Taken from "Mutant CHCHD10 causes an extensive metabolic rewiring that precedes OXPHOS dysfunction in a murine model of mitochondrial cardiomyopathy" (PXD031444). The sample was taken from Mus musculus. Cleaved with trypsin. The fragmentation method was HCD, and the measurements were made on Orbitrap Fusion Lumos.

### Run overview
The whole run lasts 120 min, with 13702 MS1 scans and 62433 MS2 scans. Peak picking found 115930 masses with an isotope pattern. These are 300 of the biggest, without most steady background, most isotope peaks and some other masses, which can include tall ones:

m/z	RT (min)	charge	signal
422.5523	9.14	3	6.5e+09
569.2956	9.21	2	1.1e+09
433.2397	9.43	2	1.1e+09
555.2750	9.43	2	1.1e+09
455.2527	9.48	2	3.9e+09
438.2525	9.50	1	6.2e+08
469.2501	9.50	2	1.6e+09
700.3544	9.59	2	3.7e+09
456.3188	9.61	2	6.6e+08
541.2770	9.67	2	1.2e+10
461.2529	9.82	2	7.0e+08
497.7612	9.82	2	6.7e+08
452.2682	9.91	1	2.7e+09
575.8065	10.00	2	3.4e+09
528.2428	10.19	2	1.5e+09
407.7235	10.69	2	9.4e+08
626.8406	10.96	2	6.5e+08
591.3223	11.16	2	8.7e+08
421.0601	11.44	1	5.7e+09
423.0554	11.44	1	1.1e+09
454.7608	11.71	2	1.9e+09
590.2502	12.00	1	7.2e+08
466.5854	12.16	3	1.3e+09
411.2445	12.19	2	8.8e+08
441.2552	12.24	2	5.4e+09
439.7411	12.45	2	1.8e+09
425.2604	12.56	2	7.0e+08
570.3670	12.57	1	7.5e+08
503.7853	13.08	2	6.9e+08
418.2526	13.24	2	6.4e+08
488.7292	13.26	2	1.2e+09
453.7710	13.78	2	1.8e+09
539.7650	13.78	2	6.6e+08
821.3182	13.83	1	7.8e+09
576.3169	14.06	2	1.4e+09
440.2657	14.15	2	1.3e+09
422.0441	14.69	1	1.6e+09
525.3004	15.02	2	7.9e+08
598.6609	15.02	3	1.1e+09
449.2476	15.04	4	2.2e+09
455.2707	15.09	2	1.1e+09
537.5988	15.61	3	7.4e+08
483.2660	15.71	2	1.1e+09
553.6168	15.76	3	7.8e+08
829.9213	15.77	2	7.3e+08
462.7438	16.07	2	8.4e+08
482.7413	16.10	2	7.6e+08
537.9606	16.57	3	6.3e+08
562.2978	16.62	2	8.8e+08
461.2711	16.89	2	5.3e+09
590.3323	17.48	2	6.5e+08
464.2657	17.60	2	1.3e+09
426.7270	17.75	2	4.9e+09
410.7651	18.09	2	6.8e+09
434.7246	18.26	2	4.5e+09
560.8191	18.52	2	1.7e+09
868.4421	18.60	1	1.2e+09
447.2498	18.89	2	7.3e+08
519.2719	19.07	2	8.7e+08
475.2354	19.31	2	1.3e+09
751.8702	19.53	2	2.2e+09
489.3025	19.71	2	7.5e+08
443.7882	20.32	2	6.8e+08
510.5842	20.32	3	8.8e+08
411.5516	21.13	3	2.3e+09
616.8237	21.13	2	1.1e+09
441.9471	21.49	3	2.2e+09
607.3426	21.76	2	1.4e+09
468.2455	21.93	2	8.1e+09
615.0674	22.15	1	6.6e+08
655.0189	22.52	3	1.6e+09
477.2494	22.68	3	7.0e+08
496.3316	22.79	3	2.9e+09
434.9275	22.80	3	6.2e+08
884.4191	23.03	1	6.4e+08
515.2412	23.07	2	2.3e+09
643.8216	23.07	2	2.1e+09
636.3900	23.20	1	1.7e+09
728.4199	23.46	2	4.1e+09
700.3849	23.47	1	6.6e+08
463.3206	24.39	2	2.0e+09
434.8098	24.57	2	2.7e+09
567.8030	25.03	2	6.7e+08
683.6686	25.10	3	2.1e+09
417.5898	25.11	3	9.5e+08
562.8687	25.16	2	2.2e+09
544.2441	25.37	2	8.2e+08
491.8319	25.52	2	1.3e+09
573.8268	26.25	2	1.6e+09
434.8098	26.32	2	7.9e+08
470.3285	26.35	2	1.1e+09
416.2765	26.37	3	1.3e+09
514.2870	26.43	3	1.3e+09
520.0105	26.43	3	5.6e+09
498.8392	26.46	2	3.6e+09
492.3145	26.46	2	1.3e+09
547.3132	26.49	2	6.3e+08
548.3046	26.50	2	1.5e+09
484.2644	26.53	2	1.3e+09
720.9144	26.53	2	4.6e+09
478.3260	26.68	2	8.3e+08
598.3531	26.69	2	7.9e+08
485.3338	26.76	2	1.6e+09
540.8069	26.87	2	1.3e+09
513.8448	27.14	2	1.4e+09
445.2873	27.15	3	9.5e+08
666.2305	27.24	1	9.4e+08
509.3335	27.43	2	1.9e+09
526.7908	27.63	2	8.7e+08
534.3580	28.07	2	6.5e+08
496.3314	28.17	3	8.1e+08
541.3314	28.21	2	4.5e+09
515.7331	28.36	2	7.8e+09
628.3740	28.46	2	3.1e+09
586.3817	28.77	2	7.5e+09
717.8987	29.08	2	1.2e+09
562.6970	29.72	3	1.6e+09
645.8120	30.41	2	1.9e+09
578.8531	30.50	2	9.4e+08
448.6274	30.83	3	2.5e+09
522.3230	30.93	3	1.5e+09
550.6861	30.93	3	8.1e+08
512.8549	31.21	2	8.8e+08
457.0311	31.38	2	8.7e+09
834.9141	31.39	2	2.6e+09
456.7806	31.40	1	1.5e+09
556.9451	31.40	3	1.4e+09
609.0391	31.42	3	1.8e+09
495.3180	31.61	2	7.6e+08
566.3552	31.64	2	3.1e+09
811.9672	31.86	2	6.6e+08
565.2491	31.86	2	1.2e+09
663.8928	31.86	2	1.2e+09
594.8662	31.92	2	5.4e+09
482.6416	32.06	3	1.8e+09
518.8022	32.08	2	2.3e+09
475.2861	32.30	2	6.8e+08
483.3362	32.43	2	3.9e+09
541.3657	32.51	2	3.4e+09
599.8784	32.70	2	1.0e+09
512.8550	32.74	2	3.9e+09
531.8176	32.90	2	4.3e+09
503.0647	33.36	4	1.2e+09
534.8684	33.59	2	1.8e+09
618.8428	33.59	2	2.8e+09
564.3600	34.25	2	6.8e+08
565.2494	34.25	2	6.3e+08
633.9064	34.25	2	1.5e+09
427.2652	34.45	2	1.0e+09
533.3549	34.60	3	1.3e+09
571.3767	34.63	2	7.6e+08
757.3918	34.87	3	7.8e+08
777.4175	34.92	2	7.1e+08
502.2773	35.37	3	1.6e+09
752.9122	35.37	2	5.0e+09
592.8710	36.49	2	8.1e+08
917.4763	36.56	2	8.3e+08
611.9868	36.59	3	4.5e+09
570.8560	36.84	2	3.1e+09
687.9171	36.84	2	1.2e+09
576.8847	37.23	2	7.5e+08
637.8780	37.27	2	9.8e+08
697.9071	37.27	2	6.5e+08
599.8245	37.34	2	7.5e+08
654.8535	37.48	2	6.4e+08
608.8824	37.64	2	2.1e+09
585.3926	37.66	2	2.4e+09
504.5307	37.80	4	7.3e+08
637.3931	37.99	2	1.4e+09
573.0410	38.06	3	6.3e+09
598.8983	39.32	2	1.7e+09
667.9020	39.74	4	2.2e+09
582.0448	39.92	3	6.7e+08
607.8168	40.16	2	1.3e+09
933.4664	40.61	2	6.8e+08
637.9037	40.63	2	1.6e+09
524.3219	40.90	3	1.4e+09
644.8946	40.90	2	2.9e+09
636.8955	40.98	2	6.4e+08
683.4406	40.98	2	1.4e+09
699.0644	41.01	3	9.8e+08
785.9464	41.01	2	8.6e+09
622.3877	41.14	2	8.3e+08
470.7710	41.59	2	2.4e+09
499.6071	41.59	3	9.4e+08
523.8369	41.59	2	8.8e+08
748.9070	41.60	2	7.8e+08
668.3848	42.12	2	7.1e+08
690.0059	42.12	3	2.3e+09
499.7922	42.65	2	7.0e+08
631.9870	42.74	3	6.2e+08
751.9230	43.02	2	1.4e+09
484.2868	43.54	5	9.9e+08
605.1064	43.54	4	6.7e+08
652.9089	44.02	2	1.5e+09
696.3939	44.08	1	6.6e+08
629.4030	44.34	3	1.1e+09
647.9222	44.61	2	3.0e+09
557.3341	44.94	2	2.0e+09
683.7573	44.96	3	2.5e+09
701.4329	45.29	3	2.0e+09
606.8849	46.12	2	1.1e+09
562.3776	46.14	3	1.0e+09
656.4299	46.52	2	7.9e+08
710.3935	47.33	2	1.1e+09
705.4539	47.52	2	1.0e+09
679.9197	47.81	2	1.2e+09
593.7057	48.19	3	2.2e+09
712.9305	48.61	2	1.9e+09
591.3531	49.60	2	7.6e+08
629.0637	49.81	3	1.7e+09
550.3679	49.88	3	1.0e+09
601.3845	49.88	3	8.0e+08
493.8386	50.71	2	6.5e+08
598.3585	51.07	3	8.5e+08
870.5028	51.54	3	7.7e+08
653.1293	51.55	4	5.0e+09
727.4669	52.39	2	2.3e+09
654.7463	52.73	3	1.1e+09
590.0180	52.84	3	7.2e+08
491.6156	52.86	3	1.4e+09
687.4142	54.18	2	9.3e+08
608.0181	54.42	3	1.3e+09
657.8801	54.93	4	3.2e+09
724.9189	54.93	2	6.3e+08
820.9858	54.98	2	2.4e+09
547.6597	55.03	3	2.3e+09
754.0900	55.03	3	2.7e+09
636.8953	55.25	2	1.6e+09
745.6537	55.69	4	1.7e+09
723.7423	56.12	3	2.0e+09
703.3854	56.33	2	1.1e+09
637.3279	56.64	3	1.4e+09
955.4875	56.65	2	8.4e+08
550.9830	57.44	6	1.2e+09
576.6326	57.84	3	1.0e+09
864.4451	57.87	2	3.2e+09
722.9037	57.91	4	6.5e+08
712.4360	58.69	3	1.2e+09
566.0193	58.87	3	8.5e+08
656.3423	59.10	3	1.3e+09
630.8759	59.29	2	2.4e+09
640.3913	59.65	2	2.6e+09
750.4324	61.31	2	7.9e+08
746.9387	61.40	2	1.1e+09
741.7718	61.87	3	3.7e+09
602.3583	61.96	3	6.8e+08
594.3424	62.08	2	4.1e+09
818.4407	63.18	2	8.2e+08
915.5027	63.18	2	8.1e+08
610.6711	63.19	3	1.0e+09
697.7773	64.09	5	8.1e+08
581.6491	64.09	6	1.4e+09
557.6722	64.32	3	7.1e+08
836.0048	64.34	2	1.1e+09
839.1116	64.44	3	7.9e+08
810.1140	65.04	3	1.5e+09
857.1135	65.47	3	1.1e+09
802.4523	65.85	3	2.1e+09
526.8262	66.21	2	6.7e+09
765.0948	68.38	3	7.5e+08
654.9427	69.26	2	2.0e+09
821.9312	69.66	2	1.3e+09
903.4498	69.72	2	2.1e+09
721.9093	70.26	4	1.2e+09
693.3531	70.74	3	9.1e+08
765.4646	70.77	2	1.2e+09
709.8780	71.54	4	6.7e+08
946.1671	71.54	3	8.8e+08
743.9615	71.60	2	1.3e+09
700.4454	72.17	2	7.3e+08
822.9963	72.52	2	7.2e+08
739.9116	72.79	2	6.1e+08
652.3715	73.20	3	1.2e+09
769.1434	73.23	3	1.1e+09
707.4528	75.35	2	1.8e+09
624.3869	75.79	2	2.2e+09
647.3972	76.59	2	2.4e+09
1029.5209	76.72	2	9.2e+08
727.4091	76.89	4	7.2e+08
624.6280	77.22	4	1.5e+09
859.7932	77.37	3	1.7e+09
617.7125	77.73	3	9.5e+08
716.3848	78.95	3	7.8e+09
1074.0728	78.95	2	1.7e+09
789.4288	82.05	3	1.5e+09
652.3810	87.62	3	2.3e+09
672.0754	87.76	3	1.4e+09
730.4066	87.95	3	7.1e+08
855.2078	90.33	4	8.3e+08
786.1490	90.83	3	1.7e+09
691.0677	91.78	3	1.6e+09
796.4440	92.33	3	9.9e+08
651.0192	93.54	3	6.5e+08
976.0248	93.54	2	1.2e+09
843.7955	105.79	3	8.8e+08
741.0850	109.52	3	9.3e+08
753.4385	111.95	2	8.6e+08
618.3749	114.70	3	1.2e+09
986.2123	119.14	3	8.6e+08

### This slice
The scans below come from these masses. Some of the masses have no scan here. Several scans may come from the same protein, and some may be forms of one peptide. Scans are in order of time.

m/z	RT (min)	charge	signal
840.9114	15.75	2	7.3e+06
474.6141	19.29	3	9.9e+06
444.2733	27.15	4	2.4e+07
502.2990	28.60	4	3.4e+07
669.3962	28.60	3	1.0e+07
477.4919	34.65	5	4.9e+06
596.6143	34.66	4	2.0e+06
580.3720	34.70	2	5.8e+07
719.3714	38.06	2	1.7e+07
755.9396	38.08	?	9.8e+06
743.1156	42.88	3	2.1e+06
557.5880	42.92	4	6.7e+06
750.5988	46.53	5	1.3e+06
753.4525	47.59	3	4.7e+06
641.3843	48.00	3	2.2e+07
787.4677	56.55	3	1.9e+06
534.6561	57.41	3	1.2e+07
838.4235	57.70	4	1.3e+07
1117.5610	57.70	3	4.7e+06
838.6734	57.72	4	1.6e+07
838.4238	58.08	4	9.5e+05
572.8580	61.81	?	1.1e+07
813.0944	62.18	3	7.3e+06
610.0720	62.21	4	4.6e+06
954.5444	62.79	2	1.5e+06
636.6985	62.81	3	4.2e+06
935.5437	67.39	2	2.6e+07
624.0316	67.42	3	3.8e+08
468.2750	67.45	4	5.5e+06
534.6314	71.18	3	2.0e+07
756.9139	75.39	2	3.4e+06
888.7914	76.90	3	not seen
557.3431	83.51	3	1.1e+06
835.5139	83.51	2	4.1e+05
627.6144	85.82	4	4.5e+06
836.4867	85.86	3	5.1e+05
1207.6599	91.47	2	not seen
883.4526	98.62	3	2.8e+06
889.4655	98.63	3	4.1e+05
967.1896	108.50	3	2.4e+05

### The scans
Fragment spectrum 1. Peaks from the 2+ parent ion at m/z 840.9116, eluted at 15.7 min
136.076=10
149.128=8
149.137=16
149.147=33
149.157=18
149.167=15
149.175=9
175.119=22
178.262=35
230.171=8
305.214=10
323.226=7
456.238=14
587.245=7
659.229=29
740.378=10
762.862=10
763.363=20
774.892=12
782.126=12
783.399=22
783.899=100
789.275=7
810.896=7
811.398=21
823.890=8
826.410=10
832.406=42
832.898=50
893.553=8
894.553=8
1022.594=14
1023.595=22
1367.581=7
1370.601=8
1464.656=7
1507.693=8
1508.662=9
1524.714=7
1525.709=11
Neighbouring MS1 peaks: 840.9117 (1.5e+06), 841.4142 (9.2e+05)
Peak labels: none made
Peptide call: none found

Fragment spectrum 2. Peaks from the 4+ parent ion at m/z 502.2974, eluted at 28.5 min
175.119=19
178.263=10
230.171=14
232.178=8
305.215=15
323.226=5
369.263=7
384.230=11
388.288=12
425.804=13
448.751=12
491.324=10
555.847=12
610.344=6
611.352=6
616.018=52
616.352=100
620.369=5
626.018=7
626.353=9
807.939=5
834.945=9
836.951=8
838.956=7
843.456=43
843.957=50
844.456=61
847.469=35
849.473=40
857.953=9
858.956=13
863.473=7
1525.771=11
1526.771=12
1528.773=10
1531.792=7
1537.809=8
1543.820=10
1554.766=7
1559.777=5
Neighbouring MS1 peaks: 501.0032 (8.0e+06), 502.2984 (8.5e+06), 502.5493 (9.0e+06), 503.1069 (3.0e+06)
Peak labels: y1 +R 175.119, y3++ +C(+57.02)K(+304.21) 384.230, y4++ +E 448.751, b1++ +(+304.21)-K(+304.21) 369.263, b2++ +L 425.804, b3++ +M 491.324, b4++ +E 555.847, b5++ +E 620.369, b7+++ +C(+57.02)K(+304.21) 611.352, cleaved tag 305.215
Peptide call: (+304.21)-K(+304.21)LMEEC(+57.02)K(+304.21)R (confidence 0.90)
Source protein: Vesicle-associated membrane protein-associated protein A (Vapa, Q9WV55)

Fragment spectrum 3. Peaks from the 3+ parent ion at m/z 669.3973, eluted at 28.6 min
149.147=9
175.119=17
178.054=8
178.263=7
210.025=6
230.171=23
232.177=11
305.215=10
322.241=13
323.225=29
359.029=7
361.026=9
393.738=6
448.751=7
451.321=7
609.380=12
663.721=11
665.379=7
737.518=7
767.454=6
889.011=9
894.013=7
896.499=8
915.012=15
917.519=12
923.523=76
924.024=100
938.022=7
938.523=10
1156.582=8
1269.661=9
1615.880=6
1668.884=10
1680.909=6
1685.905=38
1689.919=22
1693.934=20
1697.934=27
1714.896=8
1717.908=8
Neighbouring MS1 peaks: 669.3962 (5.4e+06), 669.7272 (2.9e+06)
Peak labels: y1 +R 175.119, y3 +C(+57.02)K(+304.21) 767.454, y4 +E 896.499, y4++ 448.751, y6 +ME 1156.582, y7 +L 1269.661, b1 +(+304.21)-K(+304.21) 737.518, parent-NH3+++ 663.721, cleaved tag 305.215
Peptide call: (+304.21)-K(+304.21)LMEEC(+57.02)K(+304.21)R (confidence 0.90)
Source protein: Vesicle-associated membrane protein-associated protein A (Vapa, Q9WV55)

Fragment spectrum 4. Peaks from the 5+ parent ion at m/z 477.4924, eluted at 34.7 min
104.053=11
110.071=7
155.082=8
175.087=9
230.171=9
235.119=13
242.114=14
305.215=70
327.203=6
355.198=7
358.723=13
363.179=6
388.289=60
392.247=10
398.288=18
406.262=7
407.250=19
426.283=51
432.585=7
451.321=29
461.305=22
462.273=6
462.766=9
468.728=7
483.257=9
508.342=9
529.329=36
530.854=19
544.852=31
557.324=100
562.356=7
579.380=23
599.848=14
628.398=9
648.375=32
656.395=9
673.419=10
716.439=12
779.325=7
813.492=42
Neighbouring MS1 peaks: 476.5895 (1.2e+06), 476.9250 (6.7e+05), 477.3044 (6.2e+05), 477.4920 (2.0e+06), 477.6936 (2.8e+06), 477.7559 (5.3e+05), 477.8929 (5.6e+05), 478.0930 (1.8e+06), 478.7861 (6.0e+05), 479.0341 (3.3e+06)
Peak labels: y1 +K(+304.21) 451.321, y2 +Q 579.380, y3 +H 716.439, y3++ 358.723, y4 +P 813.492, y4++ 407.250, y8++ 599.848, y9++ +P 648.375, y9+++ 432.585, b4 426.283, b5 +M 557.324, b6 +V 656.395, b7++ +K(+304.21) 544.852, y2-NH3 562.356, y5-NH3++ 462.766, a4 398.288, a5 529.329, a6 628.398, PG internal 155.082, PH internal 235.119, PGS internal 242.114, PGSI internal 355.198, QPH internal 363.179, PGSIQ internal 483.257, imm M 104.053, imm H 110.071, cleaved tag 305.215
Peptide call: RGLVMVK(+304.21)PGSIQPHQK(+304.21) (confidence 0.99)
Source protein: Elongation factor Tu, mitochondrial (Tufm, Q8BFR5)

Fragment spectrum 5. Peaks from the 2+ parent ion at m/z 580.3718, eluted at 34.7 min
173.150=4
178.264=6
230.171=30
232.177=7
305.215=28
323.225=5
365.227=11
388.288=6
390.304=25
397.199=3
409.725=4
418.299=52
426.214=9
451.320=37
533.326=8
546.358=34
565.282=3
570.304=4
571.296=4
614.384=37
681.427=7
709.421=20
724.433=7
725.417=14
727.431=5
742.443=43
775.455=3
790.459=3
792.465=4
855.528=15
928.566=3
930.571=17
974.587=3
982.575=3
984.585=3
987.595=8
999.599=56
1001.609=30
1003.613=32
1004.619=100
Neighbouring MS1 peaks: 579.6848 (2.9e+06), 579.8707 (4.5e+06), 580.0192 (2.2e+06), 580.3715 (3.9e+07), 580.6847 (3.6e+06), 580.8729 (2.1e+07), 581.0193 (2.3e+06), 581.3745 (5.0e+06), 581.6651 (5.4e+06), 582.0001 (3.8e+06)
Peak labels: none made
Peptide call: no reliable match

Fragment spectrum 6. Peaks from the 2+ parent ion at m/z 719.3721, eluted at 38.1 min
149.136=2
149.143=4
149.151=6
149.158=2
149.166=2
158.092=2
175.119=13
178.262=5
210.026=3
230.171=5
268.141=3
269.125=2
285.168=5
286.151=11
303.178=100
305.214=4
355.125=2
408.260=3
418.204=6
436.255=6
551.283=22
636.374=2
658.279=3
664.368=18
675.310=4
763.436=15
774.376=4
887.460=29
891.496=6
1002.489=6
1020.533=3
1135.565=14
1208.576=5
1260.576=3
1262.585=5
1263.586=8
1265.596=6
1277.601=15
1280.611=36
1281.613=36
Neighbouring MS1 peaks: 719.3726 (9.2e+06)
Peak labels: y1 +R 175.119, y2 +Q 303.178, y3 +D 418.204, y5 +QE 675.310, y6 +V 774.376, y7 +L 887.460, y8 +D 1002.489, b1 +(+304.21)-M 436.255, b2 +D 551.283, b3 +L 664.368, b4 +V 763.436, b5 +Q 891.496, b6 +E 1020.533, b7 +D 1135.565, y1-NH3 158.092, y2-H2O 285.168, y2-NH3 286.151, y5-NH3 658.279, a1 408.260, a3 636.374, cleaved tag 305.214
Peptide call: (+304.21)-MDLVQEDQR (confidence 0.99)
Source protein: Ras-related GTP-binding protein A (Rraga, Q80X95) (or a close relative)

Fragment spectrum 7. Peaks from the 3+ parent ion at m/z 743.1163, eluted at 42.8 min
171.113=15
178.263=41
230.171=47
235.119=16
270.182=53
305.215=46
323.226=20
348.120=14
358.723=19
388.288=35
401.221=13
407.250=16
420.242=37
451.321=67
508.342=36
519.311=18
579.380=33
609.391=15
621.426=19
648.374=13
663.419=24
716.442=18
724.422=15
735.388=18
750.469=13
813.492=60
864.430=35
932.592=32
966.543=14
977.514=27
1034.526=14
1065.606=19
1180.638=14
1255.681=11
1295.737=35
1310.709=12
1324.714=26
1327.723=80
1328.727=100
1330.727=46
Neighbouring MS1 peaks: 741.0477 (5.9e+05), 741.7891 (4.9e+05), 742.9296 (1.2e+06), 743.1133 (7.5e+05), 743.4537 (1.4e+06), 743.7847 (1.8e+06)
Against scan 4, this peptide measures about 156.10 Da lighter. The peaks in common include that scan's y1, y2, y3, y3++, y4, y4++ and y9++. Shifted by that mass: that scan's b4 to 270.182 (b3 here), b5 to 401.221 (b4 here).
Peak labels: y1 +K(+304.21) 451.321, y2 +Q 579.380, y3 +H 716.442, y3++ 358.723, y4 +P 813.492, y4++ 407.250, y9 1295.737, y9++ 648.374, b2 +GL 171.113, b3 +V 270.182, b4 +M 401.221, b6 +VK(+304.21) 932.592, y6-NH3++ 519.311, MVK(+304.21) internal 663.419, cleaved tag 305.215
Peptide call: GLVMVK(+304.21)PGSIQPHQK(+304.21) (confidence 0.99)
Source protein: Elongation factor Tu, mitochondrial (Tufm, Q8BFR5)

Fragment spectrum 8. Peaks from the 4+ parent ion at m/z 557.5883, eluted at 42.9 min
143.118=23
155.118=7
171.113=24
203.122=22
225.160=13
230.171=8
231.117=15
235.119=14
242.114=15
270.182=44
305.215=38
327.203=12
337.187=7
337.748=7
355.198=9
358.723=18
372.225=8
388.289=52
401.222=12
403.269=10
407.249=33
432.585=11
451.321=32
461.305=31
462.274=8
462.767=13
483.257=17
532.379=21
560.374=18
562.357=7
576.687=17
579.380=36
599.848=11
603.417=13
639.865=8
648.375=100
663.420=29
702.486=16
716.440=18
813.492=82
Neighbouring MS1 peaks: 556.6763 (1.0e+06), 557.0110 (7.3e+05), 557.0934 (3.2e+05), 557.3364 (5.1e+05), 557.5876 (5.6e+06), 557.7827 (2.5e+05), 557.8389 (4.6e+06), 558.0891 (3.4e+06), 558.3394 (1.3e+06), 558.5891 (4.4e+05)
The same neutral mass as scan 7, in a different charge state and at about the same time. Shared peaks include scan 7's b4, y1, y2, y3, y3++, y4, y4++ and y9++.
Peak labels: y1 +K(+304.21) 451.321, y2 +Q 579.380, y3 +H 716.440, y3++ 358.723, y4 +P 813.492, y4++ 407.249, y8++ 599.848, y9++ +P 648.375, y9+++ 432.585, y10+++ +K(+304.21) 576.687, b2 +GL 171.113, b3 +V 270.182, b4 +M 401.222, y2-NH3 562.357, y5-NH3++ 462.767, y9-NH3++ 639.865, a2 143.118, VM-CO internal 203.122, VM internal 231.117, PH internal 235.119, PGS internal 242.114, PGSI internal 355.198, PGSIQ internal 483.257, VK(+304.21) internal 532.379, MVK(+304.21) internal 663.420, cleaved tag 305.215
Peptide call: GLVMVK(+304.21)PGSIQPHQK(+304.21) (confidence 0.99)
Source protein: Elongation factor Tu, mitochondrial (Tufm, Q8BFR5)

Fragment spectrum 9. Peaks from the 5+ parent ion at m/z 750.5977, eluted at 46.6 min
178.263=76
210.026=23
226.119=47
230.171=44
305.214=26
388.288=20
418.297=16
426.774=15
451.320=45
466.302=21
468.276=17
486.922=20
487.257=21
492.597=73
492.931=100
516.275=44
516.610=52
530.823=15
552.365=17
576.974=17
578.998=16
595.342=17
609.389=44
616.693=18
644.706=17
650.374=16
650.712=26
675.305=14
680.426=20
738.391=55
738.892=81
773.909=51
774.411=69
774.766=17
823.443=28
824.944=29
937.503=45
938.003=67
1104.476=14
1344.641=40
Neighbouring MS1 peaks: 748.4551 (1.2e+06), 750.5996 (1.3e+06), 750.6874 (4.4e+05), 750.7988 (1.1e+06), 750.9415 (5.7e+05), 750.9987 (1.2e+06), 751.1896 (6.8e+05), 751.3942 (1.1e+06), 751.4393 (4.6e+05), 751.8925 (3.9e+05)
Peak labels: y6 675.305, y12++ 824.944, y14++ +PQ 937.503, b3++ +(+304.21)-K(+304.21)GH 466.302, b4++ +E 530.823, b5++ +E 595.342, b8++ +NGD 738.391, b8+++ 492.597, b9++ +A 773.909, b9+++ 516.275, b10++ +V 823.443, cleaved tag 305.214, b8+++ iso1 492.931, b9+++ iso1 516.610, b8++ iso1 738.892, b9++ iso1 774.411, y14++ iso1 938.003
Peptide call: (+304.21)-K(+304.21)GHEENGDAVTEPQVAEEK(+304.21)IEEANGR (confidence 0.90)
Source protein: ATP-binding cassette sub-family F member 2 (Abcf2, Q99LE6)

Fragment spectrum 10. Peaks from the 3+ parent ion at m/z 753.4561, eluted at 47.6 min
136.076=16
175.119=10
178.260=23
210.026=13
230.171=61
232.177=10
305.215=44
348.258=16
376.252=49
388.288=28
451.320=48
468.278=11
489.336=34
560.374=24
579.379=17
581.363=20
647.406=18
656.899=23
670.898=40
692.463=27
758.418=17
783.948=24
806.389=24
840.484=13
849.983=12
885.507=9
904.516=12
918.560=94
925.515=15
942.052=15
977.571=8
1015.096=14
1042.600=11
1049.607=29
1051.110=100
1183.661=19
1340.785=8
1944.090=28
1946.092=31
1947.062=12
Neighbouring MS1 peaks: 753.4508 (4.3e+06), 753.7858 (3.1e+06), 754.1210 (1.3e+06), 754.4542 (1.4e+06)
Peak labels: y1 +K(+304.21) 451.320, y2 +Q 579.379, y3 +L 692.463, y5 +PE 918.560, y9++ 849.983, y10++ +A 885.507, y11++ +L 942.052, b1 +(+304.21)-A 376.252, b2 +L 489.336, b3 +A 560.374, b4 +S 647.406, b7 +TC(+57.02)K(+304.21) 1340.785, b7++ 670.898, b9++ +PE 783.948, b10++ +L 840.484, b11++ +Q 904.516, a1 348.258, cleaved tag 305.215
Peptide call: (+304.21)-ALASTC(+57.02)K(+304.21)PELQK(+304.21) (confidence 0.90)
Source protein: Protein Niban 1 (Niban1, Q3UW53)

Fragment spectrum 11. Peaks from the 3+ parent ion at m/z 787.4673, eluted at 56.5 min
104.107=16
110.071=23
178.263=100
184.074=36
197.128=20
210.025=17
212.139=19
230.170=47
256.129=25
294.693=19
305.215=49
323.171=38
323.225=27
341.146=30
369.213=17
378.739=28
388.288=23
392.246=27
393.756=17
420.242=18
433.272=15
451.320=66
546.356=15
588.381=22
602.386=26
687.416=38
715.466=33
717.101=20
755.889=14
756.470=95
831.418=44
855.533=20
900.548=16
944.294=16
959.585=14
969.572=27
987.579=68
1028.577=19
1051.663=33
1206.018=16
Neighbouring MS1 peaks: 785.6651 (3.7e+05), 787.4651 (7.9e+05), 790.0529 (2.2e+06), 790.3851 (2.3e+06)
Peak labels: y1 +K(+304.21) 451.320, y2 +H 588.381, y2++ 294.693, y4 +PA 756.470, y4++ 378.739, y5 +V 855.533, y7 +PV 1051.663, y10++ +PPQ 687.416, b1 +(+304.21)-S 392.246, b3 +PL 602.386, b4 +L 715.466, b7 +AGG 900.548, b8 +S 987.579, b8-H2O 969.572, a8 959.585, PV internal 197.128, PPQ internal 323.171, imm H 110.071, cleaved tag 305.215
Peptide call: (+304.21)-SPLLAGGSPPQPVVPAHK(+304.21) (confidence 0.90)
Source protein: Nucleoporin NUP35 (Nup35, Q8R4R6)

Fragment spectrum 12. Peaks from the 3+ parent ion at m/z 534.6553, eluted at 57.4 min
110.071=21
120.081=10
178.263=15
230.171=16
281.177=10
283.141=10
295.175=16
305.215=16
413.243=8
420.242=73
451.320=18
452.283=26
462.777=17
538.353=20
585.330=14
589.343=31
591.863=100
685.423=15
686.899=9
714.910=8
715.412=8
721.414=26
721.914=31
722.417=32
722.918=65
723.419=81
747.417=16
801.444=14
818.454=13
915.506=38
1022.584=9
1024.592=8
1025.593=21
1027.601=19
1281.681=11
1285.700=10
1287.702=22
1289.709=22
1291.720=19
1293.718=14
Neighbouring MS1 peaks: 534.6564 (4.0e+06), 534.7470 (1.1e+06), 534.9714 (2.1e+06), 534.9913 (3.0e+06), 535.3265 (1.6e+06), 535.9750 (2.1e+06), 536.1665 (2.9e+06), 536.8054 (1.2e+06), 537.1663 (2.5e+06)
Peak labels: y1 +K(+304.21) 451.320, y2 +S 538.353, y3 +F 685.423, y7++ 591.863, b1 +(+304.21)-D 420.242, b4-NH3 801.444, imm F 120.081, cleaved tag 305.215
Peptide call: (+304.21)-DLREVFSK(+304.21) (confidence 0.99)
Source protein: Transformer-2 protein homolog beta (Tra2b, P62996)

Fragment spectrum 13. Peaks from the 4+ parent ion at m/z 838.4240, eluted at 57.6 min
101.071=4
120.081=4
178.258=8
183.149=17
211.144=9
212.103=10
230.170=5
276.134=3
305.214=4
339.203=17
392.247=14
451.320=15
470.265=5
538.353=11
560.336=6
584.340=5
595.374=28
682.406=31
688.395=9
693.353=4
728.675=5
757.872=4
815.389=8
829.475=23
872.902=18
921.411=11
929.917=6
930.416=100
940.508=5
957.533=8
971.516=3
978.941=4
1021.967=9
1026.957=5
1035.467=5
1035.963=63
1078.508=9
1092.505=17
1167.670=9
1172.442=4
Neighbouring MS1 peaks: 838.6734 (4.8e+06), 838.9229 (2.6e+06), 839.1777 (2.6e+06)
Peak labels: y1 +K(+304.21) 451.320, y2 +S 538.353, y3 +G 595.374, y4 +S 682.406, y5 +F 829.475, y6 +Q 957.533, y8 +PI 1167.670, y8++ 584.340, b1 +(+304.21)-S 392.247, b3 +PA 560.336, b4 +Q 688.395, b7 +PAD 971.516, b10++ +REE 693.353, b11++ +E 757.872, b12++ +D 815.389, b13++ +D 872.902, b14++ +D 930.416, b15++ +P 978.941, b16++ +N 1035.963, b17++ +L 1092.505, y6-NH3 940.508, y6-H2O++ 470.265, b14-H2O++ 921.411, b16-H2O++ 1026.957, LP-CO internal 183.149, LP internal 211.144, PN internal 212.103, QF internal 276.134, PIQ internal 339.203, imm Q 101.071, imm F 120.081, cleaved tag 305.214
Peptide call: (+304.21)-SPAQPADREEEDDDPNLPIQFSGSK(+304.21) (confidence 0.99)
Source protein: Ubiquinol-cytochrome c reductase complex assembly factor 4 (Uqcc4, Q6RUT7)

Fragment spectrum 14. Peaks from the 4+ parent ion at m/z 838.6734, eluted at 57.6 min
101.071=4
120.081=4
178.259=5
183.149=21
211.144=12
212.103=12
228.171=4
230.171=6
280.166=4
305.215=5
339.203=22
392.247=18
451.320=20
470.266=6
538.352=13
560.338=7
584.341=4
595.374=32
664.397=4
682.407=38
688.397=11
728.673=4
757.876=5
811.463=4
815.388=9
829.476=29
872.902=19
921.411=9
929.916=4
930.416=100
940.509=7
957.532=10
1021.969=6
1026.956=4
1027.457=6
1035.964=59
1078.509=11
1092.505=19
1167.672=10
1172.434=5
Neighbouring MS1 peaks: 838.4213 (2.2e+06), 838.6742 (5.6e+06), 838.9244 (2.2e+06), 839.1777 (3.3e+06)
Peak labels: y1 +K(+304.21) 451.320, y2 +S 538.352, y3 +G 595.374, y4 +S 682.407, y5 +F 829.476, y6 +Q 957.532, y8 +PI 1167.672, y8++ 584.341, b1 +(+304.21)-S 392.247, b3 +PA 560.338, b4 +Q 688.397, b11++ 757.876, b12++ +D 815.388, b13++ +D 872.902, b14++ +D 930.416, b16++ +PN 1035.964, b17++ +L 1092.505, y4-H2O 664.397, y5-H2O 811.463, y6-NH3 940.509, y6-H2O++ 470.266, b14-H2O++ 921.411, b16-H2O++ 1026.956, b16-NH3++ 1027.457, LP-CO internal 183.149, LP internal 211.144, PN internal 212.103, PIQ internal 339.203, imm Q 101.071, imm F 120.081, cleaved tag 305.215
Peptide call: (+304.21)-SPAQPADREEEDDDPNLPIQFSGSK(+304.21) with an M+1 precursor (confidence 0.99)
Source protein: Ubiquinol-cytochrome c reductase complex assembly factor 4 (Uqcc4, Q6RUT7)

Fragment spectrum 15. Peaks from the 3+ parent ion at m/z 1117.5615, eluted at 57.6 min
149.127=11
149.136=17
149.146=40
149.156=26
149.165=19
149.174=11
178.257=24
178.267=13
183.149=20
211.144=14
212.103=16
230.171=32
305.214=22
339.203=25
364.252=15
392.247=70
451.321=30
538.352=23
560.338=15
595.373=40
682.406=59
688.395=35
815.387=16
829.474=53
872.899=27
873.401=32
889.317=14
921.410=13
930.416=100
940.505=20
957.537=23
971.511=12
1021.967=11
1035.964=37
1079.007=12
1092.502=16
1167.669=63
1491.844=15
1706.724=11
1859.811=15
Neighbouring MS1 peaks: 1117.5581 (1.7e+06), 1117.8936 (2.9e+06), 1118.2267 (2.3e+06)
Same neutral mass as scan 13, at another charge and at about the same time. Recurring here: scan 13's b17++, y1, y2, y3, y4, y5, y6 and y8.
Peak labels: y1 +K(+304.21) 451.321, y2 +S 538.352, y3 +G 595.373, y4 +S 682.406, y5 +F 829.474, y6 +Q 957.537, y8 +PI 1167.669, y11 +PNL 1491.844, b1 +(+304.21)-S 392.247, b3 +PA 560.338, b4 +Q 688.395, b7 +PAD 971.511, b12++ 815.387, b13++ +D 872.899, b14 +D 1859.811, b14++ 930.416, b16++ +PN 1035.964, b17++ +L 1092.502, y6-NH3 940.505, b14-H2O++ 921.410, a1 364.252, LP-CO internal 183.149, LP internal 211.144, PN internal 212.103, PIQ internal 339.203, cleaved tag 305.214, b13++ iso1 873.401
Peptide call: (+304.21)-SPAQPADREEEDDDPNLPIQFSGSK(+304.21) (confidence 0.99)
Source protein: Ubiquinol-cytochrome c reductase complex assembly factor 4 (Uqcc4, Q6RUT7)

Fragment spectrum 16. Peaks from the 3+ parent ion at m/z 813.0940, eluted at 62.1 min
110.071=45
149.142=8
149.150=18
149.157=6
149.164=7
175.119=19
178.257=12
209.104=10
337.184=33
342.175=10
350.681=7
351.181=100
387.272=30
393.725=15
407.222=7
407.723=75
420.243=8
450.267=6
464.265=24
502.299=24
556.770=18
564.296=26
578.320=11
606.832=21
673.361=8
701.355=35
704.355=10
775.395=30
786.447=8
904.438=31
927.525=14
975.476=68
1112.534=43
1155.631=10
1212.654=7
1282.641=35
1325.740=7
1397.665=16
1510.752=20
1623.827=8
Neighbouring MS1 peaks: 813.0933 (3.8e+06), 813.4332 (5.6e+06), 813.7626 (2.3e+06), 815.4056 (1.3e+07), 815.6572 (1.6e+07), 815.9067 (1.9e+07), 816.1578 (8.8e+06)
Peak labels: y1 +R 175.119, y3 +LV 387.272, y4 +D 502.299, y6 +SD 704.355, y7 +A 775.395, y8 +E 904.438, y9 +A 975.476, y10 +H 1112.534, y10++ 556.770, y12 +GL 1282.641, y13 +D 1397.665, y14 +I 1510.752, y15 +I 1623.827, b1 +(+304.21)-D 420.243, b3 +GS 564.296, b4 +H 701.355, b4++ 351.181, b5++ +L 407.723, b6 +I 927.525, b6++ 464.265, b8 +ID 1155.631, b8++ 578.320, b9 +G 1212.654, b9++ 606.832, b10 +L 1325.740, b4-H2O++ 342.175, a4 673.361, HA internal 209.104, imm H 110.071
Peptide call: (+304.21)-DGSHLIIDGLHAEASDDLVR (confidence 0.99)
Source protein: Mitochondrial intermediate peptidase (Mipep, A6H611)

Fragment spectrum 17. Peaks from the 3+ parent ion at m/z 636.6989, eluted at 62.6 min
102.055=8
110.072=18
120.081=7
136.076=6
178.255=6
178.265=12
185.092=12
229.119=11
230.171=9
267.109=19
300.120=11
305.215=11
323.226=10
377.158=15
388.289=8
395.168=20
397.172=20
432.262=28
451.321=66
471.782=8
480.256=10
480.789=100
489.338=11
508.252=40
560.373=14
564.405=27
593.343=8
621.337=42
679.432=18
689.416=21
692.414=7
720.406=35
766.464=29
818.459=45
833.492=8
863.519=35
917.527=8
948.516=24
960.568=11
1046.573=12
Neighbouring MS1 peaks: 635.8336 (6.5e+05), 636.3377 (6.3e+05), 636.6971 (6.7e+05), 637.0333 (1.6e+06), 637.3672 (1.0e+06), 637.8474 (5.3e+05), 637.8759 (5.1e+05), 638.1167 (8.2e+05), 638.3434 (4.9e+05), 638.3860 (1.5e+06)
Peak labels: y1 +K(+304.21) 451.321, y2 +L 564.405, y3 +D 679.432, y4 +S 766.464, y5 +P 863.519, y5++ 432.262, y6 +P 960.568, y6++ 480.789, b2 +HE 267.109, b3 +Q 395.168, b4 +I 508.252, b5 +L 621.337, b6 +V 720.406, b7 +L 833.492, b8 +D 948.516, y6-H2O++ 471.782, y10-NH3++ 692.414, b3-H2O 377.158, a4 480.256, a5 593.343, PS internal 185.092, LD internal 229.119, PSD internal 300.120, DPPS internal 397.172, imm E 102.055, imm H 110.072, cleaved tag 305.215
Peptide call: HEQILVLDPPSDLK(+304.21) (confidence 0.99)
Source protein: Vesicle-associated membrane protein-associated protein A (Vapa, Q9WV55)

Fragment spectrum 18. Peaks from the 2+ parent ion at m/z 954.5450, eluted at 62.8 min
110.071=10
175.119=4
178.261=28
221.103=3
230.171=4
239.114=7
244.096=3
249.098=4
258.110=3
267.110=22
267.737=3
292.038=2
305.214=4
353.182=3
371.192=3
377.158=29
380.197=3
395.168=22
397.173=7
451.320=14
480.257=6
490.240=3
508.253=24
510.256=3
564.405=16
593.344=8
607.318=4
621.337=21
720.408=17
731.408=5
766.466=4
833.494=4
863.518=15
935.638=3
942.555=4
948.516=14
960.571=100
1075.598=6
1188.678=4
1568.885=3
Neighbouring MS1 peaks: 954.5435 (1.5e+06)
The same neutral mass as scan 17, at another charge and at about the same time. Recurring here: scan 17's b6, b7, b8, y1, y2, y4, y5 and y6.
Peak labels: y1 +K(+304.21) 451.320, y2 +L 564.405, y4 +SD 766.466, y5 +P 863.518, y6 +P 960.571, y7 +D 1075.598, y8 +L 1188.678, b2 +HE 267.110, b3 +Q 395.168, b4 +I 508.253, b5 +L 621.337, b6 +V 720.408, b7 +L 833.494, b8 +D 948.516, y6-H2O 942.555, b2-H2O 249.098, b3-H2O 377.158, b4-H2O 490.240, a2 239.114, a4 480.257, a5 593.344, EQ internal 258.110, EQI-H2O internal 353.182, EQI internal 371.192, DPPS internal 397.173, PPSDL internal 510.256, imm H 110.071, cleaved tag 305.214
Peptide call: HEQILVLDPPSDLK(+304.21) (confidence 0.99)
Source protein: Vesicle-associated membrane protein-associated protein A (Vapa, Q9WV55)

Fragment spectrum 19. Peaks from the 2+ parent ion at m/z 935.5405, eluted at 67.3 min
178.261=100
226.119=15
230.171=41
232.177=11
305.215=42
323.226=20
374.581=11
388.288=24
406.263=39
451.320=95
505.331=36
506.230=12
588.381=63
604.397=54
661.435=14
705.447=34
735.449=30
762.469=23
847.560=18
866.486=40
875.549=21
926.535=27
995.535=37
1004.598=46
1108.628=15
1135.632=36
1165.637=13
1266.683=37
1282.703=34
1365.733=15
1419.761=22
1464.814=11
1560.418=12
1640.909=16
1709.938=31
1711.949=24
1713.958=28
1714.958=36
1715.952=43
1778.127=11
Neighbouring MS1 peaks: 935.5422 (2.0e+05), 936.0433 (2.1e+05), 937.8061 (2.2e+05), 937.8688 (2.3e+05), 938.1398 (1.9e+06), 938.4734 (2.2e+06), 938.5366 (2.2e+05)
Peak labels: y1 +K(+304.21) 451.320, y2 +H 588.381, y3 +F 735.449, y4 +M 866.486, y5 +E 995.535, y6 +I 1108.628, y7 +G 1165.637, y8 +T 1266.683, y9 +V 1365.733, y10 +V 1464.814, b1 +(+304.21)-T 406.263, b2 +V 505.331, b3 +V 604.397, b4 +T 705.447, b5 +G 762.469, b6 +I 875.549, b7 +E 1004.598, b8 +M 1135.632, b9 +F 1282.703, b10 +H 1419.761, a6 847.560, parent-H2O++ 926.535, cleaved tag 305.215
Peptide call: (+304.21)-TVVTGIEMFHK(+304.21) (confidence 0.99)
Source protein: Elongation factor Tu, mitochondrial (Tufm, Q8BFR5)

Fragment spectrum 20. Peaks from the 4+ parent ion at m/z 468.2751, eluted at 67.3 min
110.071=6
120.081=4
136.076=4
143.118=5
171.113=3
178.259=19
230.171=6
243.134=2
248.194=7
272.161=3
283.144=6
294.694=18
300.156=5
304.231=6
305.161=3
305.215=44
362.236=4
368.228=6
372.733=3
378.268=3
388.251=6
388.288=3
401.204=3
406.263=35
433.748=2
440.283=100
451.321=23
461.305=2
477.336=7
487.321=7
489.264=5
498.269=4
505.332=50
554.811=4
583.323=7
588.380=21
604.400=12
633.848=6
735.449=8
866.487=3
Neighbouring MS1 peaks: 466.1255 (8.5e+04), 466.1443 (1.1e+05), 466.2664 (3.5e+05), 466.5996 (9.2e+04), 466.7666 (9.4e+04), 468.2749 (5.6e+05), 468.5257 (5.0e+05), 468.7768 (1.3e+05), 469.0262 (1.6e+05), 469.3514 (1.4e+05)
The same neutral mass as scan 19, in a different charge state and at about the same time. The peaks in common include scan 19's b1, b2, b3, y1, y2, y3 and y4.
Peak labels: y1 +K(+304.21) 451.321, y2 +H 588.380, y2++ 294.694, y3 +F 735.449, y3++ 368.228, y4 +M 866.487, y4++ 433.748, y5++ +E 498.269, y6++ +I 554.811, y7++ +G 583.323, y8++ +T 633.848, b1 +(+304.21)-T 406.263, b2 +V 505.332, b3 +V 604.400, y5-H2O++ 489.264, b2-H2O 487.321, a1 378.268, a2 477.336, GI-CO internal 143.118, GI internal 171.113, IE internal 243.134, TGI internal 272.161, GIE internal 300.156, TGIE internal 401.204, imm H 110.071, imm F 120.081, cleaved tag 305.215
Peptide call: (+304.21)-TVVTGIEMFHK(+304.21) (confidence 0.99)
Source protein: Elongation factor Tu, mitochondrial (Tufm, Q8BFR5)

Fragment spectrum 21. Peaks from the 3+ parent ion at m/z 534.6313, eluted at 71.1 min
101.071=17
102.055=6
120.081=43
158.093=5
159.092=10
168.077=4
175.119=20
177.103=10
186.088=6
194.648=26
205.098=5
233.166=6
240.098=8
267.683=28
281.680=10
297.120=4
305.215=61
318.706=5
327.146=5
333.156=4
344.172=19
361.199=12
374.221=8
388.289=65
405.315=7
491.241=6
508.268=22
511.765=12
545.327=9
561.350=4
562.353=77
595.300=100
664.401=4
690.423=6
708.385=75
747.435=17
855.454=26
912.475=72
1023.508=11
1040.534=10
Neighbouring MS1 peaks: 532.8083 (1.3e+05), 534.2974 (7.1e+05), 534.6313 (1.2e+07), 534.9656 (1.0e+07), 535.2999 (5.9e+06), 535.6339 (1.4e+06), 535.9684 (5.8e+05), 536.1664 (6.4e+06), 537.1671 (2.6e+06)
Peak labels: y1 +R 175.119, y8 855.454, y9 +G 912.475, y10 +Q 1040.534, b3 +(+304.21)-SGL 562.353, b4 +Q 690.423, b5 +G 747.435, y1-NH3 158.093, y10-NH3 1023.508, y10-H2O++ 511.765, imm Q 101.071, cleaved tag 305.215
Peptide call: (+304.21)-SGLQGSQ(+0.98)GPPGRR (confidence 0.35); or (+304.21)-SGLQGSQGPPGR(+0.98)R (confidence 0.05); or other (confidence 0.60)
Source protein: Collagen alpha-5(VI) chain (Col6a5, A6H584), if the peptide is right

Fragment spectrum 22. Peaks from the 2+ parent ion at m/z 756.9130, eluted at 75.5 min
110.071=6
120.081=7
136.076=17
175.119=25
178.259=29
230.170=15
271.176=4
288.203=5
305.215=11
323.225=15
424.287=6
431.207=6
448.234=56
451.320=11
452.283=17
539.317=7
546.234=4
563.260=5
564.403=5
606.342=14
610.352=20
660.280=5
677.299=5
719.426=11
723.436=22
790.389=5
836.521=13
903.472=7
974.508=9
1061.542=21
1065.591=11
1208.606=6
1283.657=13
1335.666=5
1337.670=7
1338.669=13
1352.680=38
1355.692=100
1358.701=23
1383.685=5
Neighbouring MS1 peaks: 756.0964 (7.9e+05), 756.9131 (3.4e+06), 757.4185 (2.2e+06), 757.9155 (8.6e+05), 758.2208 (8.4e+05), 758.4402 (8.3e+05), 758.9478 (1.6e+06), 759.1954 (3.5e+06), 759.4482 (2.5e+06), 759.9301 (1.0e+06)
Peak labels: y1 +R 175.119, y2 +I 288.203, y3 +C(+57.02) 448.234, y4 +D 563.260, y5 +N 677.299, y6 +L 790.389, y7 +L 903.472, y8 +A 974.508, y9 +S 1061.542, b1 +(+304.21)-F 452.283, b2 +S 539.317, b3 +A 610.352, b4 +L 723.436, b5 +L 836.521, b7 +ND 1065.591, y2-NH3 271.176, y3-NH3 431.207, y4-NH3 546.234, y5-NH3 660.280, a1 424.287, imm F 120.081, cleaved tag 305.215
Peptide call: (+304.21)-FSALLNDC(+57.02)IR (confidence 0.99)
Source protein: Protein Niban 1 (Niban1, Q3UW53)

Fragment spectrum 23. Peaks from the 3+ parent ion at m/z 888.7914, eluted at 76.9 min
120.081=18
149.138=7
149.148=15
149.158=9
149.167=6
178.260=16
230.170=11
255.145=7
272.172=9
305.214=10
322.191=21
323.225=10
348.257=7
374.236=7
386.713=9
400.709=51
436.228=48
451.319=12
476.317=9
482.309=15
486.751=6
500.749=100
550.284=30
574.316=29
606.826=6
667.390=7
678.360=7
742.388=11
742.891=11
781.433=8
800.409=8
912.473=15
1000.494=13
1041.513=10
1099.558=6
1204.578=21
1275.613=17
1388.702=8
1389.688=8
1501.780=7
Peak labels: y2 +PR 272.172, y4 +PL 482.309, y6 +GQ 667.390, y7 +N 781.433, y8 +M 912.473, y9 +E 1041.513, y10 +Y 1204.578, y11 +A 1275.613, y12 +L 1388.702, y13 +L 1501.780, y2-NH3 255.145, y13-H2O++ 742.388, y13-NH3++ 742.891, b3-CH4SO 574.316, b5-CH4SO 800.409, b7-CH4SO 1000.494, b8-CH4SO 1099.558, a1 348.257, cleaved tag 305.214
Peptide call: (+304.21)-AM(+15.99)DPEAEVLLAYEMNGQPLPR (confidence 0.90)
Source protein: Sulfite oxidase, mitochondrial (Suox, Q8R086)

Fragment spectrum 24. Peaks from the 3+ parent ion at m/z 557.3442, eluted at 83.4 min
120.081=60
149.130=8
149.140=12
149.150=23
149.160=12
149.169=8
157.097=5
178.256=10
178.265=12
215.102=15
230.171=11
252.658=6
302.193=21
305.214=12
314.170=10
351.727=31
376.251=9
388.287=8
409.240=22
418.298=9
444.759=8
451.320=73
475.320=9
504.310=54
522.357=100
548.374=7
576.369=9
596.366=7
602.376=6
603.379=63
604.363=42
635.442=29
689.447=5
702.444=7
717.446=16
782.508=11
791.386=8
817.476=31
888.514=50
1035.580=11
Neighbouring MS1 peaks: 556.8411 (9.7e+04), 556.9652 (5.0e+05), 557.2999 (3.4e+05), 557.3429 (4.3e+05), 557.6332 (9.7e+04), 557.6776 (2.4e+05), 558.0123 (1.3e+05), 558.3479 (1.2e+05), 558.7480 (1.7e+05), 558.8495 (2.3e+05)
Peak labels: y1 +K(+304.21) 451.320, y2 +A 522.357, y3 +L 635.442, y4 +F 782.508, b1 +(+304.21)-A 376.251, b2 +Q 504.310, b3 +V 603.379, b4 +V 702.444, b5 +D 817.476, b6 +A 888.514, b7 +F 1035.580, VD internal 215.102, VVD internal 314.170, imm F 120.081, cleaved tag 305.214
Peptide call: (+304.21)-AQVVDAFLAK(+304.21) (confidence 0.99)
Source protein: Conserved oligomeric Golgi complex subunit 6 (Cog6, Q8R3I3)

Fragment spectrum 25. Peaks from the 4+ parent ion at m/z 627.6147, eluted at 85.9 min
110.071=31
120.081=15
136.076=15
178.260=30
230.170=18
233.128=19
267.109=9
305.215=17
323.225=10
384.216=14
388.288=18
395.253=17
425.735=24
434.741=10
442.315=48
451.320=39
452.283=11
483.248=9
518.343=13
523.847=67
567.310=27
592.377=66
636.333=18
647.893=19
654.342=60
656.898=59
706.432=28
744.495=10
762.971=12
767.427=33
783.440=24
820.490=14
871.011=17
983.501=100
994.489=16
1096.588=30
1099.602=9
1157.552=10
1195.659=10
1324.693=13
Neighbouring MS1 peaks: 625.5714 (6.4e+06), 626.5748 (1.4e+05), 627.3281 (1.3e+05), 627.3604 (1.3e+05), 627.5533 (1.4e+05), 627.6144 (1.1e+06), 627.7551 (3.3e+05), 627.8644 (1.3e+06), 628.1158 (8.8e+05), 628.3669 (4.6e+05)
Peak labels: y1 +K(+304.21) 451.320, y2++ +K(+304.21) 442.315, y3++ +Y 523.847, y4++ +H 592.377, y4+++ 395.253, y5++ +E 656.898, y6++ +V 706.432, y7++ +L 762.971, y8++ +D 820.490, y9++ +T 871.011, b1 +(+304.21)-F 452.283, b2 +D 567.310, b3 +S 654.342, b4 +L 767.427, b6 +TD 983.501, b7 +L 1096.588, b8 +V 1195.659, b9 +E 1324.693, y5-H2O++ 647.893, b3-H2O 636.333, EH internal 267.109, imm H 110.071, imm F 120.081, imm Y 136.076, cleaved tag 305.215
Peptide call: (+304.21)-FDSLTDLVEHYK(+304.21)K(+304.21) (confidence 0.99)
Source protein: Tyrosine-protein phosphatase non-receptor type 11 (Ptpn11, P35235)

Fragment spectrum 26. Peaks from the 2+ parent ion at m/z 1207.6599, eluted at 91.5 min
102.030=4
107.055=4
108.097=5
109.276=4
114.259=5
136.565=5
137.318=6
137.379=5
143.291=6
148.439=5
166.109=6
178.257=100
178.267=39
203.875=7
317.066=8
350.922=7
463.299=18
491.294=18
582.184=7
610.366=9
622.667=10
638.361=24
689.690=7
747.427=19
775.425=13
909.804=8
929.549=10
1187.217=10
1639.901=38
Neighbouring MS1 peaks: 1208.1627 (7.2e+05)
Peak labels: y8 929.549, y15 1639.901, b1 +(+304.21)-W 491.294, b2 +F 638.361, b3 +H 775.425, a1 463.299, a2 610.366, a3 747.427
Peptide call: (+304.21)-WFHPNITGVEAENLLLTR (confidence 0.60); or other (confidence 0.40)
Source protein: Tyrosine-protein phosphatase non-receptor type 11 (Ptpn11, P35235), if the peptide is right

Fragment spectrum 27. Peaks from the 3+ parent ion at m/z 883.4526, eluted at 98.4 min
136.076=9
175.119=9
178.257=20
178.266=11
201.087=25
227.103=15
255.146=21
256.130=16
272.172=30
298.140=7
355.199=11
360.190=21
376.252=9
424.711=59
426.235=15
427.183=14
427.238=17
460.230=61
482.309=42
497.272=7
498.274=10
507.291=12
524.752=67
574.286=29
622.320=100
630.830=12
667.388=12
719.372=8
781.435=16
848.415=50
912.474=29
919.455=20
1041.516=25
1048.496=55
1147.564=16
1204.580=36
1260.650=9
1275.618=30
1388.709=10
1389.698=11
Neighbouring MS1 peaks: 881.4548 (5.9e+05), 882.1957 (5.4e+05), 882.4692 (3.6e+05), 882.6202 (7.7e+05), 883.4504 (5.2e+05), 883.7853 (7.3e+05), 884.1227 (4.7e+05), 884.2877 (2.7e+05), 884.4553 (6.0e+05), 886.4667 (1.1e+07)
Against scan 23, this peptide measures about 16.02 Da lighter. Recurring here: scan 23's y4, y6, y7, y8, y9, y10, y11 and y12.
Peak labels: y1 +R 175.119, y2 +P 272.172, y4 +PL 482.309, y6 +GQ 667.388, y7 +N 781.435, y8 +M 912.474, y9 +E 1041.516, y10 +Y 1204.580, y11 +A 1275.618, y12 +L 1388.709, b1 +(+304.21)-A 376.252, b2 +M 507.291, b3 +D 622.320, b4 +P 719.372, b5 +E 848.415, b6 +A 919.455, b7 +E 1048.496, b8 +V 1147.564, b9 +L 1260.650, y2-NH3 255.146, EA internal 201.087, PE internal 227.103, PEA internal 298.140, PEAE internal 427.183, imm Y 136.076
Peptide call: (+304.21)-AMDPEAEVLLAYEMNGQPLPR (confidence 0.99)
Source protein: Sulfite oxidase, mitochondrial (Suox, Q8R086)

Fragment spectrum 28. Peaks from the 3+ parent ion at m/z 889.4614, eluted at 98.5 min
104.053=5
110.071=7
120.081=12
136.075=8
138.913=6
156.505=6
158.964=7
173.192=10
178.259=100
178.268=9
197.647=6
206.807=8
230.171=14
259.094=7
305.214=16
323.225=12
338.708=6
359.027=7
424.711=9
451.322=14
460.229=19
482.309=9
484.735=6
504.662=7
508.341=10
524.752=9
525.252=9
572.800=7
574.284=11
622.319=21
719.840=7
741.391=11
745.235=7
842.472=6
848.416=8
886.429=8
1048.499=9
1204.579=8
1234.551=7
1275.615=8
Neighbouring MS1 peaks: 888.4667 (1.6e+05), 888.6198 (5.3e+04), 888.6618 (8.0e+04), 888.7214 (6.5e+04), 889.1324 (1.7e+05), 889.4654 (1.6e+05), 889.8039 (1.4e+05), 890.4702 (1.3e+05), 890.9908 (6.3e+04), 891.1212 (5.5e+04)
Peak labels: y4 482.309, b3 +(+304.21)-AMD 622.319, b5 +PE 848.416, b7 +AE 1048.499, imm M 104.053, imm Y 136.075, cleaved tag 305.214
Peptide call: (+304.21)-AMDPEAEVLLAYEM(+15.99)NGQPLPR with an M+2 precursor (confidence 0.55); or other (confidence 0.45)
Source protein: Sulfite oxidase, mitochondrial (Suox, Q8R086), if the peptide is right

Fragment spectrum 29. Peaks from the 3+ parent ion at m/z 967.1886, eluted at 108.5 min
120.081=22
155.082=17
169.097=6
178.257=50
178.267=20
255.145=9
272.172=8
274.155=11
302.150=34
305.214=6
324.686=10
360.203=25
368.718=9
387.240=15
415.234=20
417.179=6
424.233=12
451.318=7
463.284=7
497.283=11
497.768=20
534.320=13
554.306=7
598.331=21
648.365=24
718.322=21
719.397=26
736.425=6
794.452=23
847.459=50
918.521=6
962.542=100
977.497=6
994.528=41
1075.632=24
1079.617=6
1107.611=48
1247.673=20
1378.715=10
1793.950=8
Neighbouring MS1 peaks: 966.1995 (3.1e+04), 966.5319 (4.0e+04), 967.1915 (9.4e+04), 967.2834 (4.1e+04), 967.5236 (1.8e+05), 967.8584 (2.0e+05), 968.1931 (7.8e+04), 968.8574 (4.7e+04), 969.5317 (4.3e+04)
Peak labels: y2 +PR 272.172, y4 +PQ 497.283, y5 +T 598.331, y7 +PV 794.452, y9 +PA 962.542, y10 +L 1075.632, y12 +GD 1247.673, y13 +M 1378.715, b2 +(+304.21)-TG 463.284, b3 +A 534.320, b4 +N 648.365, b5 +A 719.397, b6 +Q 847.459, b7 +F 994.528, b8 +L 1107.611, y2-NH3 255.145, b7-NH3 977.497, a8 1079.617, PG internal 155.082, PA internal 169.097, PGF internal 302.150, FLPG internal 415.234, LMGD internal 417.179, imm F 120.081, cleaved tag 305.214
Peptide call: (+304.21)-TGANAQFLPGFLMGDLPAPVTPQPR (confidence 0.99)
Source protein: Nucleoporin NUP35 (Nup35, Q8R4R6)

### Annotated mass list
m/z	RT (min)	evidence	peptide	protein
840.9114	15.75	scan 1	not assigned	-
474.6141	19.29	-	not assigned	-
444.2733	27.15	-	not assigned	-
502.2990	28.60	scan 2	(+304.21)-K(+304.21)LMEEC(+57.02)K(+304.21)R	Vapa
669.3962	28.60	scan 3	(+304.21)-K(+304.21)LMEEC(+57.02)K(+304.21)R	Vapa
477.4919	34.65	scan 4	RGLVMVK(+304.21)PGSIQPHQK(+304.21)	Tufm
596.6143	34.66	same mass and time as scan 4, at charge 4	RGLVMVK(+304.21)PGSIQPHQK(+304.21)	Tufm
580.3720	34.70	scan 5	not assigned	-
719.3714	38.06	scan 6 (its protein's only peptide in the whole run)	(+304.21)-MDLVQEDQR	Rraga (or a close relative) (rests on one peptide)
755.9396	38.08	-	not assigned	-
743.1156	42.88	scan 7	GLVMVK(+304.21)PGSIQPHQK(+304.21)	Tufm
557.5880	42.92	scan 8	GLVMVK(+304.21)PGSIQPHQK(+304.21)	Tufm
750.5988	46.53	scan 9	(+304.21)-K(+304.21)GHEENGDAVTEPQVAEEK(+304.21)IEEANGR	Abcf2
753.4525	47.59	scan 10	(+304.21)-ALASTC(+57.02)K(+304.21)PELQK(+304.21)	Niban1
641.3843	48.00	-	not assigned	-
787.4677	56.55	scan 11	(+304.21)-SPLLAGGSPPQPVVPAHK(+304.21)	Nup35
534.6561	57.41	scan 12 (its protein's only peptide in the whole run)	(+304.21)-DLREVFSK(+304.21)	Tra2b (rests on one peptide)
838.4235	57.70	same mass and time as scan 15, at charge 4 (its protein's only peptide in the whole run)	(+304.21)-SPAQPADREEEDDDPNLPIQFSGSK(+304.21)	Uqcc4 (rests on one peptide)
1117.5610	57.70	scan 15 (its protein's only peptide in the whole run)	(+304.21)-SPAQPADREEEDDDPNLPIQFSGSK(+304.21)	Uqcc4 (rests on one peptide)
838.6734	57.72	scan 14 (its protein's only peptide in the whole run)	(+304.21)-SPAQPADREEEDDDPNLPIQFSGSK(+304.21) with an M+1 precursor	Uqcc4 (rests on one peptide)
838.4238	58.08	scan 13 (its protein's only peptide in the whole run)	(+304.21)-SPAQPADREEEDDDPNLPIQFSGSK(+304.21)	Uqcc4 (rests on one peptide)
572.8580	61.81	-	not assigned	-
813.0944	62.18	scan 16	(+304.21)-DGSHLIIDGLHAEASDDLVR	Mipep
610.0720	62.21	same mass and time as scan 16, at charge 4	(+304.21)-DGSHLIIDGLHAEASDDLVR	Mipep
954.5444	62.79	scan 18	HEQILVLDPPSDLK(+304.21)	Vapa
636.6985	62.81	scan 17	HEQILVLDPPSDLK(+304.21)	Vapa
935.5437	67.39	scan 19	(+304.21)-TVVTGIEMFHK(+304.21)	Tufm
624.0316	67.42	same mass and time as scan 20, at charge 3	(+304.21)-TVVTGIEMFHK(+304.21)	Tufm
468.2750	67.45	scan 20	(+304.21)-TVVTGIEMFHK(+304.21)	Tufm
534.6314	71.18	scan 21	(+304.21)-SGLQGSQ(+0.98)GPPGRR (only a guess)	Col6a5, if the peptide is right
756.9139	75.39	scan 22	(+304.21)-FSALLNDC(+57.02)IR	Niban1
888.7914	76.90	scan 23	(+304.21)-AM(+15.99)DPEAEVLLAYEMNGQPLPR	Suox
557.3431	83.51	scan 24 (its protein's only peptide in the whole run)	(+304.21)-AQVVDAFLAK(+304.21)	Cog6 (rests on one peptide)
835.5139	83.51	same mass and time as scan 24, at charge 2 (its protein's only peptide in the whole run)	(+304.21)-AQVVDAFLAK(+304.21)	Cog6 (rests on one peptide)
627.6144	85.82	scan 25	(+304.21)-FDSLTDLVEHYK(+304.21)K(+304.21)	Ptpn11
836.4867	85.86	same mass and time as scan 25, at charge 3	(+304.21)-FDSLTDLVEHYK(+304.21)K(+304.21)	Ptpn11
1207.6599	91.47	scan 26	(+304.21)-WFHPNITGVEAENLLLTR (uncertain)	Ptpn11, if the peptide is right
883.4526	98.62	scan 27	(+304.21)-AMDPEAEVLLAYEMNGQPLPR	Suox
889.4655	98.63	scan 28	(+304.21)-AMDPEAEVLLAYEM(+15.99)NGQPLPR with an M+2 precursor (uncertain)	Suox, if the peptide is right
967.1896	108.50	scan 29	(+304.21)-TGANAQFLPGFLMGDLPAPVTPQPR	Nup35

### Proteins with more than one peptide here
- Scans 2, 3, 17 and 18: 2 peptides of Vesicle-associated membrane protein-associated protein A (Vapa, Q9WV55). These scans cover residues 11-24 and 174-181 of its 249 residues.
- Scans 4, 7, 8, 19 and 20: 3 peptides of Elongation factor Tu, mitochondrial (Tufm, Q8BFR5). These scans cover residues 301-311 and 336-351 of its 452 residues.
- Scans 10 and 22: 2 peptides of Protein Niban 1 (Niban1, Q3UW53). These scans cover residues 186-195 and 510-521 of its 926 residues.
- Scans 11 and 29: 2 peptides of Nucleoporin NUP35 (Nup35, Q8R4R6). These scans cover residues 28-52 and 66-83 of its 325 residues.